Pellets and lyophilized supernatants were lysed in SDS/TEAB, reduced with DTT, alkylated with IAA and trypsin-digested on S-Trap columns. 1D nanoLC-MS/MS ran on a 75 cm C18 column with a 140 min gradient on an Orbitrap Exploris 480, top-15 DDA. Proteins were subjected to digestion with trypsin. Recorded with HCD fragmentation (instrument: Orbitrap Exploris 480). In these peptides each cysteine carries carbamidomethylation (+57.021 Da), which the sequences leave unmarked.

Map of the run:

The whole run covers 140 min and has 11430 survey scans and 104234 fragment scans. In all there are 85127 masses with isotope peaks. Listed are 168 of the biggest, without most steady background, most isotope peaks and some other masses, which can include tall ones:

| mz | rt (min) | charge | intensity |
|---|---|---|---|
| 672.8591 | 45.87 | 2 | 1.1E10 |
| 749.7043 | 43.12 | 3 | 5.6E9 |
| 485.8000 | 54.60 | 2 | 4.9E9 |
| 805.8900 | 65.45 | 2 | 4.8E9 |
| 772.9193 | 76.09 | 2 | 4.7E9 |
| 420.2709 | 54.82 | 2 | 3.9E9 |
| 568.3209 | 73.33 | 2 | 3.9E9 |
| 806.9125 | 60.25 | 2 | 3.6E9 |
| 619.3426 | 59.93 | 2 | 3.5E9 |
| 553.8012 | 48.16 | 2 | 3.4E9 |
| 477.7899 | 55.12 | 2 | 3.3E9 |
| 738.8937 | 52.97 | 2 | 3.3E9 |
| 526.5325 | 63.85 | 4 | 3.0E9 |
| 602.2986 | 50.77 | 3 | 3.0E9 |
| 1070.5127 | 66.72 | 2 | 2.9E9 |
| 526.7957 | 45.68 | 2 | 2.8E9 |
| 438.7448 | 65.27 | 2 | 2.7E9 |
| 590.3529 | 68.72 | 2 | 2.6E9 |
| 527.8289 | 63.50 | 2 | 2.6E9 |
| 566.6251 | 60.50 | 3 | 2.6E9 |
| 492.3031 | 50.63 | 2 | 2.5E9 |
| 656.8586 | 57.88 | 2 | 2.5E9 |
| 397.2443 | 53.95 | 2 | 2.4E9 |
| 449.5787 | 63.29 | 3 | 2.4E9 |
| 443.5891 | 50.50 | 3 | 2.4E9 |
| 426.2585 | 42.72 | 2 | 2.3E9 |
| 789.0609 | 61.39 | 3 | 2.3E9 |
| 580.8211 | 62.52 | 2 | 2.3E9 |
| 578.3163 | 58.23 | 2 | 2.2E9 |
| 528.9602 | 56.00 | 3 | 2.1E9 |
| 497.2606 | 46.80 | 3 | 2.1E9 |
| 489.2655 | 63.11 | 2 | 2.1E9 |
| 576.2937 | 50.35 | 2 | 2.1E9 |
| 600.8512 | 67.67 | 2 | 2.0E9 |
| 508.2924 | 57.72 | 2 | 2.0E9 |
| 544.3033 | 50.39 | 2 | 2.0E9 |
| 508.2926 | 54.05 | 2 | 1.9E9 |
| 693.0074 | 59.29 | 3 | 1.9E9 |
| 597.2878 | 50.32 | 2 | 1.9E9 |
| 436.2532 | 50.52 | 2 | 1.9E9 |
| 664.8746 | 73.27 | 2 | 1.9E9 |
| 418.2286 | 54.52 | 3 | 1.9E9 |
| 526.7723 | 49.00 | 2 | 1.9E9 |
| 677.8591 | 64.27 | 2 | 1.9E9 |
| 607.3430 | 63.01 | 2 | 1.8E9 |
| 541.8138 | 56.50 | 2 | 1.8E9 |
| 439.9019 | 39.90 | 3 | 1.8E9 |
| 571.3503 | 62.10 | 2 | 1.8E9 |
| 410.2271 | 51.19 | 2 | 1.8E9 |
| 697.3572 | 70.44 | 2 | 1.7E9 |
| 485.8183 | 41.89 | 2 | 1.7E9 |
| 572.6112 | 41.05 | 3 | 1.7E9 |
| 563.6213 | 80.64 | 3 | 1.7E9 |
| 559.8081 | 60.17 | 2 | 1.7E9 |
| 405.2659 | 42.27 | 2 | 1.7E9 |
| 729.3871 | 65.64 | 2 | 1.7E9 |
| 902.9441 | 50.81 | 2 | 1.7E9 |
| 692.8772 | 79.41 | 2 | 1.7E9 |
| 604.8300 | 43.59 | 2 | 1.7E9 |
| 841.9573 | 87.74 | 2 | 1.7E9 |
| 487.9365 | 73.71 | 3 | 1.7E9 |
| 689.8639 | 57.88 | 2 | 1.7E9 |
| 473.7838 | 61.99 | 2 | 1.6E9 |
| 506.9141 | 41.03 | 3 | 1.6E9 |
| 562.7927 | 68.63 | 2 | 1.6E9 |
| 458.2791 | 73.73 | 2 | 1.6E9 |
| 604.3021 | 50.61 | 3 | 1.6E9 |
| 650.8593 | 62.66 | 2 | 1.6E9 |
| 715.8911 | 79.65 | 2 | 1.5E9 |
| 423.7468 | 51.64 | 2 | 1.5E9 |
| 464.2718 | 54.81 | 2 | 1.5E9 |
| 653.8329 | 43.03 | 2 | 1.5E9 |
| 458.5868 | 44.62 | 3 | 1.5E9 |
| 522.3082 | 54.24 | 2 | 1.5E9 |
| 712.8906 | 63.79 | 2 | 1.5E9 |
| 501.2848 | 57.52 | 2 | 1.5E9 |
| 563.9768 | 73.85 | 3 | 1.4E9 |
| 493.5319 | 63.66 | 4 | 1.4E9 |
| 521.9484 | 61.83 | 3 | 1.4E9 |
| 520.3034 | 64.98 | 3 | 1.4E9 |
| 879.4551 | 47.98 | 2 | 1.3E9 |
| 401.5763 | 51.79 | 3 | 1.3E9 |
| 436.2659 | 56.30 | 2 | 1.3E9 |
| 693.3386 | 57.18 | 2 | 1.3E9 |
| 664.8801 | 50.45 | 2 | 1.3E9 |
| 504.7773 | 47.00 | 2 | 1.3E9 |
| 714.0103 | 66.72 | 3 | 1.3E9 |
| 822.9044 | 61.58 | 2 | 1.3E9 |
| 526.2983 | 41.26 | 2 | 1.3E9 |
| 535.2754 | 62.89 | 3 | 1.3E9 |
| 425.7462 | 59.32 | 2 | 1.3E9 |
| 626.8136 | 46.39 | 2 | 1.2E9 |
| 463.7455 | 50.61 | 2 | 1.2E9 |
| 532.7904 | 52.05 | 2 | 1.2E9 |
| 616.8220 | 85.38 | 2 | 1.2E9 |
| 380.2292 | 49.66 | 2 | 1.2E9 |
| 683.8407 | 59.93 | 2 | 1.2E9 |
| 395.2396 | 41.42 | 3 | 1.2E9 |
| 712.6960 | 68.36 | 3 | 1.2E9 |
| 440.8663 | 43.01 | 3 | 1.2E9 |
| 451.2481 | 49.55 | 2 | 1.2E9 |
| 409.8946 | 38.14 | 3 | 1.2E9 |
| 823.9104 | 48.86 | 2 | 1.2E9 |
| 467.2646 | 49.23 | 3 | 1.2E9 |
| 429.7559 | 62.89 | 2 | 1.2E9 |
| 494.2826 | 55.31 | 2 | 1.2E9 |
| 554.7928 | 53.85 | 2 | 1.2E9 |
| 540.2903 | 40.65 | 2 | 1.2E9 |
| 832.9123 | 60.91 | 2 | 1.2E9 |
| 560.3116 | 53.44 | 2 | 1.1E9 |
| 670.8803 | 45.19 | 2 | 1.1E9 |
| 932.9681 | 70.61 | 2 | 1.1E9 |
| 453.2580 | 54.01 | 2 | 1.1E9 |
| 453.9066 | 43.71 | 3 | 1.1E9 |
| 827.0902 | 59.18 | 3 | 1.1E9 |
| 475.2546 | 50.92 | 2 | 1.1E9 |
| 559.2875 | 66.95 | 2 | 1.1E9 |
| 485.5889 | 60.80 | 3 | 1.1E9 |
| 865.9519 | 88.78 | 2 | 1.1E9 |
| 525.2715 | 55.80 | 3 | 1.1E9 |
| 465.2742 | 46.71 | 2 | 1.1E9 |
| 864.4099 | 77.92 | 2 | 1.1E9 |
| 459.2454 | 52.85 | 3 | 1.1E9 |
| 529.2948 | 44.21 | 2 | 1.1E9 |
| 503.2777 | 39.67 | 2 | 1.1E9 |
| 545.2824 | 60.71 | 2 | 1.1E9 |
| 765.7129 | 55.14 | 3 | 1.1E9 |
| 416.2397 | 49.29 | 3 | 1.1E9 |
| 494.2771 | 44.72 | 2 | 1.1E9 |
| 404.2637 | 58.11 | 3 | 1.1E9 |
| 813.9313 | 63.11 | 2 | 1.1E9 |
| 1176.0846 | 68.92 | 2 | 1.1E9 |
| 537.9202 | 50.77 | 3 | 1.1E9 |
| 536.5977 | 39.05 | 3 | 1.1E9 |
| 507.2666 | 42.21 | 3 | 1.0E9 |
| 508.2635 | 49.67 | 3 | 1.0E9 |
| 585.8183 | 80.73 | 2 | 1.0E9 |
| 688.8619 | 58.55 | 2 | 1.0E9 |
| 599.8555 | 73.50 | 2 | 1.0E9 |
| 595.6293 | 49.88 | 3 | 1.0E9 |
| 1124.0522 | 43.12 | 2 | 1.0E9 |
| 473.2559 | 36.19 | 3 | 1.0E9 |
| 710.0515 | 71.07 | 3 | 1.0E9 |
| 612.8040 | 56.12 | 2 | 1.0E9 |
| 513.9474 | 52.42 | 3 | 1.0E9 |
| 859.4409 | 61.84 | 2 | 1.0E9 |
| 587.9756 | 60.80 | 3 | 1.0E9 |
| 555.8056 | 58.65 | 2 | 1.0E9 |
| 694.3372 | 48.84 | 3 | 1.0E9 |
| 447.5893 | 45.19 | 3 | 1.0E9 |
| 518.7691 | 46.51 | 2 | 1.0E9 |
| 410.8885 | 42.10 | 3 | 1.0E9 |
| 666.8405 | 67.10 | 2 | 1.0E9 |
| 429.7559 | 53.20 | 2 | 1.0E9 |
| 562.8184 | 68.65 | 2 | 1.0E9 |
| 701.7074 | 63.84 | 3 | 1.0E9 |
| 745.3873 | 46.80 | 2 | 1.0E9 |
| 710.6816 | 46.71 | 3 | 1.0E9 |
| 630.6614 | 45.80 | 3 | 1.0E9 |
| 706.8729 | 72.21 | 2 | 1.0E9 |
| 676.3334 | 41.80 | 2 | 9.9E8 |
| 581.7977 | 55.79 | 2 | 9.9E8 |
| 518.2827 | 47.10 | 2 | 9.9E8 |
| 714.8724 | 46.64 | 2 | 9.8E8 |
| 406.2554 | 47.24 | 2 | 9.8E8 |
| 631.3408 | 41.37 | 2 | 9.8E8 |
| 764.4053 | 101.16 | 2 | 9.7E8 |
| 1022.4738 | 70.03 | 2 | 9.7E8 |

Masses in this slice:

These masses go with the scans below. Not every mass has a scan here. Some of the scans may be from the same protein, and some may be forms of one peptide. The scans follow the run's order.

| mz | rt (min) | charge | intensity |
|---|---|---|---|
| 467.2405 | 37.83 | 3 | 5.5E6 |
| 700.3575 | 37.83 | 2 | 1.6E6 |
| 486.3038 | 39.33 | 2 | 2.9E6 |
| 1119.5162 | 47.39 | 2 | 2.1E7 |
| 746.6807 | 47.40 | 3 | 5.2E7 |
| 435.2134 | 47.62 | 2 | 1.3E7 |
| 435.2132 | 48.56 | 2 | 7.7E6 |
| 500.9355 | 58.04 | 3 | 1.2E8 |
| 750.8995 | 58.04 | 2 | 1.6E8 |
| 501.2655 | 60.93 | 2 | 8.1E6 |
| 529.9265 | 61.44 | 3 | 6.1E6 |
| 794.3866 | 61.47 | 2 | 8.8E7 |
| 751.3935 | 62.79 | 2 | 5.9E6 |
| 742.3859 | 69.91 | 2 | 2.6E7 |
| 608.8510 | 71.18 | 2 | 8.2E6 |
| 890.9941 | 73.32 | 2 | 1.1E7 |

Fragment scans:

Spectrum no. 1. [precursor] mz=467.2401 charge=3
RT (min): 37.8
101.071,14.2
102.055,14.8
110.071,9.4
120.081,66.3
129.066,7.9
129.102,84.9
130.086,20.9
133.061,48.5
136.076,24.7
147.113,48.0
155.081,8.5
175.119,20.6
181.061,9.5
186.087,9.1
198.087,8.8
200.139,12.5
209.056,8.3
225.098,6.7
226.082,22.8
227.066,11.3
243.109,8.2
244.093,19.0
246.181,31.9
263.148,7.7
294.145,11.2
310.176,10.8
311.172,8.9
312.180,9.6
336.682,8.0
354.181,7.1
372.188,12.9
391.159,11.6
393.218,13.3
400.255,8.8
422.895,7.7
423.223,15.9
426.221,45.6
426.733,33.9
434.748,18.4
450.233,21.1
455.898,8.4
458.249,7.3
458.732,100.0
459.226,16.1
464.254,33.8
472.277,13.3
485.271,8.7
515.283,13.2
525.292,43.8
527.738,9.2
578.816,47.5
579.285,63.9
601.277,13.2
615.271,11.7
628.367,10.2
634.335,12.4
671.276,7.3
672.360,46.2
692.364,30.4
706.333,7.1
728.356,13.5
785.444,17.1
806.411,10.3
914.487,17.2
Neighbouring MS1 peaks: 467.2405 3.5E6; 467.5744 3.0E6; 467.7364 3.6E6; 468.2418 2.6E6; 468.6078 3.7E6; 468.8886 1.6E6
Fragment ions:
- 175.12: y1 +R
- 312.18: y2 +H
- 426.22: y3 +N
- 525.29: y4 +V
- 263.15: y4²⁺
- 672.36: y5 +F
- 336.68: y5²⁺
- 785.44: y6 +I
- 393.22: y6²⁺
- 914.49: y7 +E
- 578.82: y10²⁺ +GGK
- 244.09: b2 +DQ
- 615.27: b6
- 728.36: b7 +I
- 634.34: y11-NH3²⁺
- 226.08: b2-H2O
- 227.07: b2-NH3
- 372.19: GGKE internal
- 101.07: imm Q
- 102.06: imm E
- 110.07: imm H
- 120.08: imm F
Top candidate: DQGGKEIFVNHR
Estimated confidence: 99%
Could also be: none
Source protein: histidine kinase (DWX27_08410, A0A415N8R8, Bacteroides intestinalis)
Another precursor seems to contribute: QNLDAM[+15.9949]VK [z=2] - y1 147.11, b2 243.11, y2 246.18, y4 464.25, y5 579.29, y6 692.36, y7 806.41

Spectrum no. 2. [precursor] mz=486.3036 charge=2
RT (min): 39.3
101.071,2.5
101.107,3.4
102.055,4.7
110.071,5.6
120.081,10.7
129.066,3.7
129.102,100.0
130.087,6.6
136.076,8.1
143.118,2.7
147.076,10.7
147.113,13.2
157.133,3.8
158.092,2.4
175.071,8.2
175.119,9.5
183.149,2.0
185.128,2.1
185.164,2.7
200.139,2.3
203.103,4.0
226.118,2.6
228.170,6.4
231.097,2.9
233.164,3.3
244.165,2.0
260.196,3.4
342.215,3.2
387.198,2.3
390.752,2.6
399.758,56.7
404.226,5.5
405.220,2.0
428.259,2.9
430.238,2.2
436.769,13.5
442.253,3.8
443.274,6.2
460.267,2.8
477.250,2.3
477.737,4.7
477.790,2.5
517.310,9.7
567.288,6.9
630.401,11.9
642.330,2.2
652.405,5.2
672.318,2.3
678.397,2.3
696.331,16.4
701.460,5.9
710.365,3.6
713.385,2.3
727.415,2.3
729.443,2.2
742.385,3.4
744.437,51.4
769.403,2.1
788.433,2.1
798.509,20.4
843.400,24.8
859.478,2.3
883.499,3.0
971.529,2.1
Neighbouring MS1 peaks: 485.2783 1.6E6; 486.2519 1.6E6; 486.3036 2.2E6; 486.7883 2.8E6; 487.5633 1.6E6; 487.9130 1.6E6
Fragment ions:
- 175.12: y1 +R
- 404.23: y3 +TQ
- 517.31: y4 +L
- 744.44: y6 +NL
- 436.77: y7²⁺ +K
- 228.17: b2 +VK
- 342.22: b3 +N
- 158.09: y1-NH3
- 387.20: y3-NH3
- 727.42: y6-NH3
- 428.26: y7-NH3²⁺
- 652.41: b6-NH3
- 477.79: parent-NH3²⁺
- 101.07: imm Q
- 101.11: imm K
Top candidate: VKNLLTQR
Estimated confidence: 99%
Could also be: none
Source protein: histidine kinase (DWX27_08410, A0A415N8R8, Bacteroides intestinalis)

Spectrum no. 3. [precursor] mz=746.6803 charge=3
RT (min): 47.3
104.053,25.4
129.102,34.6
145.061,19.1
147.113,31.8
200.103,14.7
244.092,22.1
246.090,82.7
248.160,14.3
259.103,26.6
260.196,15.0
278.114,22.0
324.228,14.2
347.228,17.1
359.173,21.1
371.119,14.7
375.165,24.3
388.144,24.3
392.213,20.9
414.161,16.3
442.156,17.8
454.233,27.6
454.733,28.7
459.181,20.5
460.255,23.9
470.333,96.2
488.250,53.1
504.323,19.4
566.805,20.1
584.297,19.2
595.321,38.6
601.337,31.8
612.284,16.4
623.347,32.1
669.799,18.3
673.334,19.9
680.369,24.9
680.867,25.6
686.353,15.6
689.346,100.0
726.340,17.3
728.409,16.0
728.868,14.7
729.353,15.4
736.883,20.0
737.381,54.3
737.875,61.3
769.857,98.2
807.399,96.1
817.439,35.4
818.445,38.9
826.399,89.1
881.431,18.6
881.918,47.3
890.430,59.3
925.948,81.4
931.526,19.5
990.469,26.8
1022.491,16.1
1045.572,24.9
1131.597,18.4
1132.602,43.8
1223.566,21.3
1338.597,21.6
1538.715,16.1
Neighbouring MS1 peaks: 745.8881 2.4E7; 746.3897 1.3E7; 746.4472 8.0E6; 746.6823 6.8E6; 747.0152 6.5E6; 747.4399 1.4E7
Fragment ions:
- 147.11: y1 +K
- 595.32: y4 +YRE
- 807.40: y6 +PD
- 1022.49: y8 +SQ
- 1223.57: y10 +SN
- 612.28: y10²⁺
- 1338.60: y11 +D
- 669.80: y11²⁺
- 726.34: y12²⁺ +I
- 1538.72: y13 +S
- 769.86: y13²⁺
- 826.40: y14²⁺ +I
- 890.43: y15²⁺ +Q
- 925.95: y16²⁺ +A
- 990.47: y17²⁺ +E
- 145.06: b2 +SG
- 259.10: b3 +N
- 388.14: b4 +E
- 459.18: b5 +A
- 129.10: y1-H2O
- 881.43: y15-H2O²⁺
- 881.92: y15-NH3²⁺
- 371.12: b4-NH3
- 442.16: b5-NH3
- 200.10: AQ internal
- 244.09: NE internal
Top candidate: SGNEAQISIDSNSQPDYREK
Estimated confidence: 99%
Could also be: none
Source protein: Ketol-acid reductoisomerase (ilvC, A0A412YDC4, Bacteroides intestinalis)
Another precursor seems to contribute: MNLSNLKPAEGSTK [z=2] - b2 246.09, y2 248.16, b3 359.17, y4 392.21, b6 673.33, y7 689.35, y8 817.44, y11 1131.60

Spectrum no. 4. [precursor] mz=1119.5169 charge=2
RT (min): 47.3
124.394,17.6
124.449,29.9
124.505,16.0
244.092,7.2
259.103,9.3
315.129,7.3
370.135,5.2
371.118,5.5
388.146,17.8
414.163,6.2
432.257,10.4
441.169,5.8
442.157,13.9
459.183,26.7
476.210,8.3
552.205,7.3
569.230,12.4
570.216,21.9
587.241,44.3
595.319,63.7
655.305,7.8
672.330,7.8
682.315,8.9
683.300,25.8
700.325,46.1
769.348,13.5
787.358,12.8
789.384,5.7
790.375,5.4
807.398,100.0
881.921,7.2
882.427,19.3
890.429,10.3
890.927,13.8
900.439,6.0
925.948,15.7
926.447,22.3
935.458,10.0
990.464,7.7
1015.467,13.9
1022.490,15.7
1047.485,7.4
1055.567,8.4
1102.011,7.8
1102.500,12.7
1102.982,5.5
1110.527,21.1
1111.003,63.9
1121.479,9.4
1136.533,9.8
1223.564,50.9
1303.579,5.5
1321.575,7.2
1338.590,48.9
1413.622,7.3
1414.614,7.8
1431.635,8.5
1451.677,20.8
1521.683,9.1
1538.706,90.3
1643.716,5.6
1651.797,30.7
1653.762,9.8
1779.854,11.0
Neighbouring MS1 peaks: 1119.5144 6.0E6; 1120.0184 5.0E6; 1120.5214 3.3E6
Same neutral mass as scan 3, at another charge and at about the same time. Recurring here: scan 3's y6, y8, y10, y11, y13, y15²⁺, y16²⁺ and y17²⁺.
Fragment ions:
- 432.26: y3 +REK
- 595.32: y4 +Y
- 807.40: y6 +PD
- 935.46: y7 +Q
- 1022.49: y8 +S
- 1136.53: y9 +N
- 1223.56: y10 +S
- 1338.59: y11 +D
- 1451.68: y12 +I
- 1538.71: y13 +S
- 1651.80: y14 +I
- 1779.85: y15 +Q
- 890.43: y15²⁺
- 925.95: y16²⁺ +A
- 990.46: y17²⁺ +E
- 1047.49: y18²⁺ +N
- 259.10: b3 +SGN
- 388.15: b4 +E
- 459.18: b5 +A
- 587.24: b6 +Q
- 700.33: b7 +I
- 787.36: b8 +S
- 900.44: b9 +I
- 1015.47: b10 +D
- 1102.50: b11 +S
- 1303.58: b13 +NS
- 1431.64: b14 +Q
- 1643.72: b16 +PD
- 789.38: y6-H2O
- 790.38: y6-NH3
- 1321.58: y11-NH3
- 1521.68: y13-NH3
- 881.92: y15-NH3²⁺
- 370.14: b4-H2O
- 371.12: b4-NH3
- 441.17: b5-H2O
- 442.16: b5-NH3
- 569.23: b6-H2O
- 570.22: b6-NH3
- 682.32: b7-H2O
- 683.30: b7-NH3
- 769.35: b8-H2O
- 882.43: b9-H2O
- 1413.62: b14-H2O
- 1414.61: b14-NH3
- 672.33: a7
- 1111.00: parent-NH3²⁺
- 244.09: NE internal
- 315.13: NEA internal
- 890.93: y15²⁺+i
- 926.45: y16²⁺+i
Top candidate: SGNEAQISIDSNSQPDYREK
Estimated confidence: 99%
Could also be: none
Source protein: Ketol-acid reductoisomerase (ilvC, A0A412YDC4, Bacteroides intestinalis)

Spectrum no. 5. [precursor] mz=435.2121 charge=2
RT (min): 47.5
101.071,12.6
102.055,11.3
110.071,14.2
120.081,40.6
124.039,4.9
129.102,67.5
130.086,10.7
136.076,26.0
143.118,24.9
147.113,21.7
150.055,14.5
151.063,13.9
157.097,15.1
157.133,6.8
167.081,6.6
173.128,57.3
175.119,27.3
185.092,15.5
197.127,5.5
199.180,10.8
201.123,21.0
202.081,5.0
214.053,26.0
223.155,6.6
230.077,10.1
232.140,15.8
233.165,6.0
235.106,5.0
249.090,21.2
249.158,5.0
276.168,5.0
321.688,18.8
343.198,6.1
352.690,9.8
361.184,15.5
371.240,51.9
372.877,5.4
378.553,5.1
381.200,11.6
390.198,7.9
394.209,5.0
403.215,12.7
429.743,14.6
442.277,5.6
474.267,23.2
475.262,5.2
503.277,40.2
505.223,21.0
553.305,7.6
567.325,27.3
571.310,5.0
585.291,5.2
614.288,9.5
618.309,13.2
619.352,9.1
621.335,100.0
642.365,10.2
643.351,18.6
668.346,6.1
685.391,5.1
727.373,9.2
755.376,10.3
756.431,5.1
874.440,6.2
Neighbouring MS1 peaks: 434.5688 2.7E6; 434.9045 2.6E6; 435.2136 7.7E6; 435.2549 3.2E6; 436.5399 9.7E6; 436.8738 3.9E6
Fragment ions:
- 175.12: y1 +R
- 232.14: y2 +G
- 361.18: y3 +E
- 474.27: y4 +L
- 621.34: y5 +F
- 249.09: b2 +TM[+15.9949]
- 185.09: b2-CH4SO
- 403.22: parent-CH4SO²⁺
- 102.06: imm E
- 120.08: imm F
Top candidate: TM[+15.9949]FLEGR
Estimated confidence: 99%
Could also be: none
Source protein: Ketol-acid reductoisomerase (ilvC, A0A412YDC4, Bacteroides intestinalis)

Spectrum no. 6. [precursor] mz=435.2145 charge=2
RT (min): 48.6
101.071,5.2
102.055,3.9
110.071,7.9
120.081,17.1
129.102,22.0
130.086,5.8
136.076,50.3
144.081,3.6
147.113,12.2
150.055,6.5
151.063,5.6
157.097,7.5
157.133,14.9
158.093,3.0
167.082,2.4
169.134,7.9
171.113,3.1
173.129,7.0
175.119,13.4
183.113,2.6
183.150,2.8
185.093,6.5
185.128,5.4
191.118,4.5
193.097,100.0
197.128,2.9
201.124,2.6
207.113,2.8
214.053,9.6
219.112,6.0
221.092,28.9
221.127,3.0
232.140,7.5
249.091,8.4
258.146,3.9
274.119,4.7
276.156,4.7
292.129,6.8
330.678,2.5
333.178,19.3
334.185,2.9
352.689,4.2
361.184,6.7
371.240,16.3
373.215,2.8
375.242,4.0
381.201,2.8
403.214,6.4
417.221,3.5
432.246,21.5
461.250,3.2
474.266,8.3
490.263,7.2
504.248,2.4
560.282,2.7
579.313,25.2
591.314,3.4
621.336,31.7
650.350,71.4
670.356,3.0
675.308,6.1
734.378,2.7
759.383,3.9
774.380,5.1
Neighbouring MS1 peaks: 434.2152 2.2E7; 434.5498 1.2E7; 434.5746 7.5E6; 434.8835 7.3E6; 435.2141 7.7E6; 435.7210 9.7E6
Same precursor as scan 5. The peaks in common include that scan's b2, y1, y2, y3, y4 and y5.
Fragment ions:
- 175.12: y1 +R
- 232.14: y2 +G
- 361.18: y3 +E
- 474.27: y4 +L
- 621.34: y5 +F
- 249.09: b2 +TM[+15.9949]
- 158.09: y1-NH3
- 185.09: b2-CH4SO
- 221.09: a2
- 403.21: parent-CH4SO²⁺
- 102.06: imm E
- 120.08: imm F
Top candidate: TM[+15.9949]FLEGR
Estimated confidence: 99%
Could also be: none
Source protein: Ketol-acid reductoisomerase (ilvC, A0A412YDC4, Bacteroides intestinalis)
Another precursor seems to contribute: GYAFVGEK [z=2] - y1 147.11, y2 276.16, b3 292.13, y3 333.18, y4 432.25, y5 579.31, y6 650.35

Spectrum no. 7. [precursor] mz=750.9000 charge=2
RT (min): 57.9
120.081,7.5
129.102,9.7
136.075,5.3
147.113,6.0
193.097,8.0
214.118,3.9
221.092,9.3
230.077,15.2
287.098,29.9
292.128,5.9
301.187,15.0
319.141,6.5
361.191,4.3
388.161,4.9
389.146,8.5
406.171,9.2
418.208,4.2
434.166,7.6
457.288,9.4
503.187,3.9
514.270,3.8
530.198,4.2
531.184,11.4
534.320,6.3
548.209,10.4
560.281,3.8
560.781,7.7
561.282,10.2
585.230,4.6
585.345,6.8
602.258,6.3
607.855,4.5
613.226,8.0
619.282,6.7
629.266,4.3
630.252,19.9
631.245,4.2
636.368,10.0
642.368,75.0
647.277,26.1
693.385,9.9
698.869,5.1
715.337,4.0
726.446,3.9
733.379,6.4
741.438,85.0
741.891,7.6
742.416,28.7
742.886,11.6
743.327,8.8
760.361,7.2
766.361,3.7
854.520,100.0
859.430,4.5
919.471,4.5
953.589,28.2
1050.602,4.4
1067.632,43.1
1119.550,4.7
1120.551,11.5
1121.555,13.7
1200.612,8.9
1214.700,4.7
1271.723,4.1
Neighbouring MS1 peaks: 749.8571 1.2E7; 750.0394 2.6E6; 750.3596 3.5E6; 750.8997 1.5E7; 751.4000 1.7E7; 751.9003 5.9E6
Fragment ions:
- 147.11: y1 +K
- 301.19: y3 +PG
- 457.29: y4 +R
- 585.35: y5 +Q
- 642.37: y6 +G
- 741.44: y7 +V
- 854.52: y8 +I
- 953.59: y9 +V
- 1067.63: y10 +N
- 534.32: y10²⁺
- 1214.70: y11 +F
- 607.86: y11²⁺
- 1271.72: y12 +G
- 636.37: y12²⁺
- 693.39: y13²⁺ +N
- 230.08: b2 +DN
- 287.10: b3 +G
- 434.17: b4 +F
- 548.21: b5 +N
- 647.28: b6 +V
- 760.36: b7 +I
- 859.43: b8 +V
- 1200.61: b11 +GQR
- 129.10: y1-H2O
- 1050.60: y10-NH3
- 530.20: b5-H2O
- 531.18: b5-NH3
- 629.27: b6-H2O
- 630.25: b6-NH3
- 406.17: a4
- 619.28: a6
- 741.89: parent-H2O²⁺
- 214.12: NV internal
- 319.14: NGF internal
- 418.21: GFNV internal
- 120.08: imm F
Top candidate: DNGFNVIVGQRPGK
Estimated confidence: 99%
Could also be: none
Source protein: Ketol-acid reductoisomerase (ilvC, A0A412YDC4, Bacteroides intestinalis)

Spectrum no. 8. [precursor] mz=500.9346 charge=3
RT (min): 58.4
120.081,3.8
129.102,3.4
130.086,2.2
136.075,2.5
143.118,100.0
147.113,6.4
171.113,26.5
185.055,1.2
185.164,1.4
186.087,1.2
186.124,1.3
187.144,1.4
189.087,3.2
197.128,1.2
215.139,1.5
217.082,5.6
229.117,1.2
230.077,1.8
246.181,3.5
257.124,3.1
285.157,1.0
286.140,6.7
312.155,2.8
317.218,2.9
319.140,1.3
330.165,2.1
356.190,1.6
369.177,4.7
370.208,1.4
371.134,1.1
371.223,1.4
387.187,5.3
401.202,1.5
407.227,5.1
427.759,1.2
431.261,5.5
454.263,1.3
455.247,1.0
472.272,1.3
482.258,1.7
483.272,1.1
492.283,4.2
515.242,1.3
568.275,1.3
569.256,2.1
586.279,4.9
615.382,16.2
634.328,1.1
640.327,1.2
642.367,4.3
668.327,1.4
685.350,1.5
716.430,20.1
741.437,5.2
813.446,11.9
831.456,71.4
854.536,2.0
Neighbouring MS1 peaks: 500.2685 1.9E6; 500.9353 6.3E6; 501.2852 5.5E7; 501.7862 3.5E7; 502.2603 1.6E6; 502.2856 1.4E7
The same neutral mass as scan 7, in a different charge state. The peaks in common include scan 7's b2, y1, y6 and y7.
Fragment ions:
- 147.11: y1 +K
- 642.37: y6
- 741.44: y7 +V
- 371.22: y7²⁺
- 427.76: y8²⁺ +I
- 230.08: b2 +DN
- 129.10: y1-H2O
- 130.09: y1-NH3
- 186.12: y2-H2O
- 640.33: b12-H2O²⁺
- 120.08: imm F
Top candidate: DNGFNVIVGQRPGK
Estimated confidence: 90%
Could also be: none
Source protein: Ketol-acid reductoisomerase (ilvC, A0A412YDC4, Bacteroides intestinalis)
Another precursor seems to contribute: GIDTLANAVK [z=2] - b2 171.11, y2 246.18, b3 286.14, y3 317.22, b4 387.19, y4 431.26, y6 615.38, b7 685.35, y7 716.43, y8 831.46

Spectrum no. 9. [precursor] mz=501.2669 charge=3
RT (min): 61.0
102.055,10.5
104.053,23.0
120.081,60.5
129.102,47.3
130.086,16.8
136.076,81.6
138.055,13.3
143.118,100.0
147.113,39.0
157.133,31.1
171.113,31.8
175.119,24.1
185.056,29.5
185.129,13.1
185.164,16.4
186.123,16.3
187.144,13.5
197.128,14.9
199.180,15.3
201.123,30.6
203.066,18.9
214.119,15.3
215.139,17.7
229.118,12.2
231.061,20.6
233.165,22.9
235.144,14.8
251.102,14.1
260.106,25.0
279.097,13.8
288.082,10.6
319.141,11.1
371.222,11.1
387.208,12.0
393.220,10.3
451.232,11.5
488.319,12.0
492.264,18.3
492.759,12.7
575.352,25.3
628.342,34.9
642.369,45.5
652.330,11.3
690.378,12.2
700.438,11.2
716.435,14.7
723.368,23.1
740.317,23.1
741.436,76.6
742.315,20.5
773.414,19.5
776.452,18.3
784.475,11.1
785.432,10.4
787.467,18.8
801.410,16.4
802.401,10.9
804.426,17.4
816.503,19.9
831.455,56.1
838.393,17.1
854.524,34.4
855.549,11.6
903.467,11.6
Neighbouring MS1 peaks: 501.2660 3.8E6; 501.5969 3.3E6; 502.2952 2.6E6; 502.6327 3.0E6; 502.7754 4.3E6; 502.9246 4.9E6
Relative to scan 7, the neutral mass is about 0.99 Da heavier. Shared peaks include scan 7's y1, y6, y7 and y8.
Fragment ions:
- 147.11: y1 +K
- 642.37: y6
- 741.44: y7 +V
- 371.22: y7²⁺
- 854.52: y8 +I
- 231.06: b2 +DN[+0.9840]
- 288.08: b3 +G
- 129.10: y1-H2O
- 130.09: y1-NH3
- 186.12: y2-H2O
- 203.07: a2
- 319.14: GFN internal
- 120.08: imm F
Top candidate: DN[+0.9840]GFNVIVGQRPGK
Estimated confidence: 75%
Could also be: none
Source protein: Ketol-acid reductoisomerase (ilvC, A0A412YDC4, Bacteroides intestinalis), if the peptide is right

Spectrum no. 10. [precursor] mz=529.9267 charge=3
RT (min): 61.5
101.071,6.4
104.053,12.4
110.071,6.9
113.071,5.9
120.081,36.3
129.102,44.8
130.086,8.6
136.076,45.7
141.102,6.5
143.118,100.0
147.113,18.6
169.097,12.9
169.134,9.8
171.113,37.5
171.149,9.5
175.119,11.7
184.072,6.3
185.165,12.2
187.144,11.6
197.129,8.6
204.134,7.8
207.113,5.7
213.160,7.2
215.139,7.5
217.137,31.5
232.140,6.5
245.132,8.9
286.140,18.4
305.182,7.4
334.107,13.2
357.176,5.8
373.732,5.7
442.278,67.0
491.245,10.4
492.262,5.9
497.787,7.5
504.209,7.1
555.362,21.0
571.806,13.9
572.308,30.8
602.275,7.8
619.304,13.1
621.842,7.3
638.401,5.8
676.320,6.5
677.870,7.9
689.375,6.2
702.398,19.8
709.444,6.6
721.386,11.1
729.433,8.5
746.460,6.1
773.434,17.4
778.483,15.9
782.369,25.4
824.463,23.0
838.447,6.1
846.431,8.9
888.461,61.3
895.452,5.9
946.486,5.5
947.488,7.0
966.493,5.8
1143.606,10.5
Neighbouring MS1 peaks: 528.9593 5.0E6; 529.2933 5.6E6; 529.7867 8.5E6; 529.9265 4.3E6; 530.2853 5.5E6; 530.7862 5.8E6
Fragment ions:
- 147.11: y1 +K
- 204.13: y2 +G
- 305.18: y3 +T
- 491.25: y5 +DA
- 619.30: y6 +Q
- 782.37: y7 +Y
- 895.45: y8 +I
- 966.49: y9 +A
- 171.11: b2 +GL
- 129.10: y1-H2O
- 130.09: y1-NH3
- 602.28: y6-NH3
- 143.12: a2
- 101.07: imm Q
- 136.08: imm Y
Top candidate: GLNSSYAIYQDATGK
Estimated confidence: 99%
Could also be: none
Source protein: Ketol-acid reductoisomerase (ilvC, A0A412YDC4, Bacteroides intestinalis)
Another precursor seems to contribute: AVDAM[+15.9949]IPIGR [z=2] - y1 175.12, y2 232.14, b3 286.14, b4 357.18, y4 442.28, b5 504.21, y5 555.36, y6 702.40, y7 773.43, y8 888.46

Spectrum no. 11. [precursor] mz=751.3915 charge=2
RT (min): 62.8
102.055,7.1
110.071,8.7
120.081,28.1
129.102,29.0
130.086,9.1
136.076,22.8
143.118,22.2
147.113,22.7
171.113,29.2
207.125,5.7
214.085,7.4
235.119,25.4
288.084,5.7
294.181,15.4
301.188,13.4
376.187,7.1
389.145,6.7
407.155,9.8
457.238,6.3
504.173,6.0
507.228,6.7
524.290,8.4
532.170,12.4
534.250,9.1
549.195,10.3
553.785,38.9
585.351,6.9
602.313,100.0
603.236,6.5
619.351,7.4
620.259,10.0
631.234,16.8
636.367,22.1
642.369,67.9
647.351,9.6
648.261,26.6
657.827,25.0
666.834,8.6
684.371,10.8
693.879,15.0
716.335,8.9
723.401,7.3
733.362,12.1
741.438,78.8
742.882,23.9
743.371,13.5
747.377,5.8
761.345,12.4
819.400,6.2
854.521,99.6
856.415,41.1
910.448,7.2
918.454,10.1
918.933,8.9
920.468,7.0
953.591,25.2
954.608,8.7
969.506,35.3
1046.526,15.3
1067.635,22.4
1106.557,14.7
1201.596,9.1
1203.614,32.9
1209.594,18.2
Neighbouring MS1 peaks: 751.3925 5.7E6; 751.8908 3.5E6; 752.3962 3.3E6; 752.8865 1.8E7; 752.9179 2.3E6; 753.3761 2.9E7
Compared with scan 7, this peptide measures about 0.98 Da heavier. The peaks in common include scan 7's y3, y5, y6, y7, y8, y9, y10 and y12²⁺. Moved by the same mass: scan 7's b3 to 288.08, b5 to 549.20, b6 to 648.26, b7 to 761.35, b11 to 1201.60.
Fragment ions:
- 147.11: y1 +K
- 301.19: y3 +PG
- 585.35: y5 +QR
- 642.37: y6 +G
- 741.44: y7 +V
- 854.52: y8 +I
- 953.59: y9 +V
- 1067.64: y10 +N
- 636.37: y12²⁺ +GF
- 693.88: y13²⁺ +N[+0.9840]
- 288.08: b3 +DN[+0.9840]G
- 549.20: b5 +FN
- 648.26: b6 +V
- 761.35: b7 +I
- 1201.60: b11
- 129.10: y1-H2O
- 130.09: y1-NH3
- 532.17: b5-NH3
- 631.23: b6-NH3
- 742.88: parent-NH3²⁺
- 120.08: imm F
Top candidate: DN[+0.9840]GFNVIVGQRPGK
Estimated confidence: 99%
Could also be: none
Source protein: Ketol-acid reductoisomerase (ilvC, A0A412YDC4, Bacteroides intestinalis)

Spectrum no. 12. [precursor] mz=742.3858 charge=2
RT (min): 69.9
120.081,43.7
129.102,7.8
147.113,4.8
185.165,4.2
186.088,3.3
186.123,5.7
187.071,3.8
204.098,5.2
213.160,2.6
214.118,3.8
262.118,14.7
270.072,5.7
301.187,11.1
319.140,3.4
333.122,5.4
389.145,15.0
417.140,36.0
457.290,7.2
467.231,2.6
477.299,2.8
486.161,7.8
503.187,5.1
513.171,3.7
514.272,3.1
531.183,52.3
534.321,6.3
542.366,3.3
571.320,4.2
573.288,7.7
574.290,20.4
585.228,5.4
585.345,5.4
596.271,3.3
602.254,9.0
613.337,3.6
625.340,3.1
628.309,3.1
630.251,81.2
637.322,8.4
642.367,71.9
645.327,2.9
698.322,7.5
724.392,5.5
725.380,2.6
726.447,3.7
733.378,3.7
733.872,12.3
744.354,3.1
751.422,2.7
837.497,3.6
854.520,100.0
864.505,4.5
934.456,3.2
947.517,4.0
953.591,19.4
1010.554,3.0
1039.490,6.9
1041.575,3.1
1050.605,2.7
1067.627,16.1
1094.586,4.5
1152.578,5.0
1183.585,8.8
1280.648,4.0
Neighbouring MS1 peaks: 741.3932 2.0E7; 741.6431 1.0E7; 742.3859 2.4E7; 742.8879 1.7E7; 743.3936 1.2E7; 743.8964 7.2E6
Against scan 7, the neutral mass is about 17.03 Da lighter. Recurring here: that scan's y3, y4, y5, y6, y8, y9, y10 and y10²⁺. Shifted by that mass: that scan's b3 to 270.07, b4 to 417.14, b5 to 531.18, b6 to 630.25, b11 to 1183.59.
Fragment ions:
- 147.11: y1 +K
- 301.19: y3 +PG
- 457.29: y4 +R
- 585.35: y5 +Q
- 642.37: y6 +G
- 854.52: y8 +IV
- 953.59: y9 +V
- 477.30: y9²⁺
- 1067.63: y10 +N
- 534.32: y10²⁺
- 270.07: b3 +DN[-17.0265]G
- 417.14: b4 +F
- 531.18: b5 +N
- 630.25: b6 +V
- 1183.59: b11
- 1280.65: b12 +P
- 129.10: y1-H2O
- 186.12: y2-H2O
- 625.34: y6-NH3
- 837.50: y8-NH3
- 1050.61: y10-NH3
- 513.17: b5-H2O
- 389.15: a4
- 503.19: a5
- 602.25: a6
- 733.38: parent-H2O²⁺
- 733.87: parent-NH3²⁺
- 185.17: VI-CO internal
- 186.09: GQ internal
- 213.16: VI internal
- 214.12: NV internal
- 262.12: FN internal
- 319.14: GFN internal
- 120.08: imm F
Top candidate: DN[-17.0265]GFNVIVGQRPGK
Estimated confidence: 70%
Could also be: none
Source protein: Ketol-acid reductoisomerase (ilvC, A0A412YDC4, Bacteroides intestinalis), if the peptide is right

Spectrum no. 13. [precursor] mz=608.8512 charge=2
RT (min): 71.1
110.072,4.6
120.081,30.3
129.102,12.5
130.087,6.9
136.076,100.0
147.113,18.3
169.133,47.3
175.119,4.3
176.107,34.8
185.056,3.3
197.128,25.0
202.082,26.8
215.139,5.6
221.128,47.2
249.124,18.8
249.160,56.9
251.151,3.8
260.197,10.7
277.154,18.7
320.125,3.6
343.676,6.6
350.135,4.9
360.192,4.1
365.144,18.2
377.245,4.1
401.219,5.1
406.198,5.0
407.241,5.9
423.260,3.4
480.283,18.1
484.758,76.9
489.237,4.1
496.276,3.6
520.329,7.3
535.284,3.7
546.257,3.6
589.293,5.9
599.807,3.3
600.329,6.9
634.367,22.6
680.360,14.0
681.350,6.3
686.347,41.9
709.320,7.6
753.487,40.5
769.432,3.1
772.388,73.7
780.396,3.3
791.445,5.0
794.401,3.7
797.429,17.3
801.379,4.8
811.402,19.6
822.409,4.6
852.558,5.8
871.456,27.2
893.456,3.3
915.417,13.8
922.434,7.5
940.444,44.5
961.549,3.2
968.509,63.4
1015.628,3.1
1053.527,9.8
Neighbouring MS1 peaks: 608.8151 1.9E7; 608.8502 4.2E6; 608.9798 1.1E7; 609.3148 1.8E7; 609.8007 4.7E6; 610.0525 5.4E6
Fragment ions:
- 147.11: y1 +K
- 753.49: y7
- 377.25: y7²⁺
- 852.56: y8 +V
- 1015.63: y9 +Y
- 202.08: b2 +SN
- 365.14: b3 +Y
- 129.10: y1-H2O
- 130.09: y1-NH3
- 185.06: b2-NH3
- 600.33: parent-NH3²⁺
- 360.19: YVP internal
- 136.08: imm Y
Top candidate: SNYVPPIVLSK
Estimated confidence: 90%
Could also be: none
Source protein: histidine kinase (DWX27_08410, A0A415N8R8, Bacteroides intestinalis)
Another precursor seems to contribute: YLEMAEGYIK [z=2] - y2 260.20, b2 277.15, b3 406.20, y3 423.26, y4 480.28, y6 680.36, y7 811.40, y8 940.44, y9 1053.53

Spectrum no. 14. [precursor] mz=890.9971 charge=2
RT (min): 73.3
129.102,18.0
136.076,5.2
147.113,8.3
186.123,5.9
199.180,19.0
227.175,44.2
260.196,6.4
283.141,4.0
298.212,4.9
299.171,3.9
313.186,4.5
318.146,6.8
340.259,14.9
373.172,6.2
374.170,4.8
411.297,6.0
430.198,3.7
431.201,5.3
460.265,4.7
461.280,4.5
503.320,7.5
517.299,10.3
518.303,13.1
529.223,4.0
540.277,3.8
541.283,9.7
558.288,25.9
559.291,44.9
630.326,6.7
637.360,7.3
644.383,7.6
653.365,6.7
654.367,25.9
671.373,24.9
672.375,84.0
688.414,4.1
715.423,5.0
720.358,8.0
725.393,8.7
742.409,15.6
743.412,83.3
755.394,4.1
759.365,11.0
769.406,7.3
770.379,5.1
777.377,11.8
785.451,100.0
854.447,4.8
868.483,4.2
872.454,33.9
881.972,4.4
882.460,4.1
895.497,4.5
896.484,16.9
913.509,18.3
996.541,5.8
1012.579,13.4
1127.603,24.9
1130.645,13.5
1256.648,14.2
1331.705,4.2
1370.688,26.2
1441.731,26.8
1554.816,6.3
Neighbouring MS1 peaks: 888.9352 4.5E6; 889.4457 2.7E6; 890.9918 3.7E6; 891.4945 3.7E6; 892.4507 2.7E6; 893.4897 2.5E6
Fragment ions:
- 147.11: y1 +K
- 260.20: y2 +L
- 503.32: y5 +GSV
- 785.45: y8 +PGQ
- 913.51: y9 +Q
- 1012.58: y10 +V
- 1127.60: y11 +D
- 1256.65: y12 +E
- 1370.69: y13 +N
- 1441.73: y14 +A
- 1554.82: y15 +I
- 227.18: b2 +LL
- 340.26: b3 +I
- 411.30: b4 +A
- 769.41: b7 +NED
- 868.48: b8 +V
- 996.54: b9 +Q
- 129.10: y1-H2O
- 671.37: y7-NH3
- 895.50: y9-H2O
- 896.48: y9-NH3
- 637.36: b6-NH3
- 199.18: a2
- 283.14: QPG internal
- 298.21: LIA internal
- 299.17: IAN internal
Top candidate: LLIANEDVQPGQGSVLK
Estimated confidence: 99%
Could also be: none
Source protein: histidine kinase (DWX27_08410, A0A415N8R8, Bacteroides intestinalis)

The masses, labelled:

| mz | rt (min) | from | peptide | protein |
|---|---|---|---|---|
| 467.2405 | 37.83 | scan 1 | DQGGKEIFVNHR | histidine kinase (A0A415N8R8) |
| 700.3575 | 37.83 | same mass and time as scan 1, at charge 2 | DQGGKEIFVNHR | histidine kinase (A0A415N8R8) |
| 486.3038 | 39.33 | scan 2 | VKNLLTQR | histidine kinase (A0A415N8R8) |
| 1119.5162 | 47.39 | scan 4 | SGNEAQISIDSNSQPDYREK | ilvC |
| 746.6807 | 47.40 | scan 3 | SGNEAQISIDSNSQPDYREK | ilvC |
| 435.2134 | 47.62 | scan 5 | TM[+15.9949]FLEGR | ilvC |
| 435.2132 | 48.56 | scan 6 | TM[+15.9949]FLEGR | ilvC |
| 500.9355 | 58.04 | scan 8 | DNGFNVIVGQRPGK | ilvC |
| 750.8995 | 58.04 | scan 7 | DNGFNVIVGQRPGK | ilvC |
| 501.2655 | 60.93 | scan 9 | DN[+0.9840]GFNVIVGQRPGK (uncertain) | ilvC, if the peptide is right |
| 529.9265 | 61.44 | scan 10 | GLNSSYAIYQDATGK | ilvC |
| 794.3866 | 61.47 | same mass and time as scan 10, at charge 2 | GLNSSYAIYQDATGK | ilvC |
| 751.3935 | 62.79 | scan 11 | DN[+0.9840]GFNVIVGQRPGK | ilvC |
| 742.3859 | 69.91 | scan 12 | DN[-17.0265]GFNVIVGQRPGK (uncertain) | ilvC, if the peptide is right |
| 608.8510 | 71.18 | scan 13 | SNYVPPIVLSK | histidine kinase (A0A415N8R8) |
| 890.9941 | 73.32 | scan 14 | LLIANEDVQPGQGSVLK | histidine kinase (A0A415N8R8) |

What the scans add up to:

- Scans 1, 2, 13 and 14: 4 peptides of histidine kinase (DWX27_08410, A0A415N8R8, Bacteroides intestinalis). These scans cover residues 580-591, 780-807 and 1332-1339 of its 1482 residues.
- Scans 3, 4, 5, 6, 7, 8, 10 and 11: 4 peptides of Ketol-acid reductoisomerase (ilvC, A0A412YDC4, Bacteroides intestinalis). These scans cover residues 51-64, 157-178 and 300-319 of its 347 residues. Scans 9 and 12 may belong here too.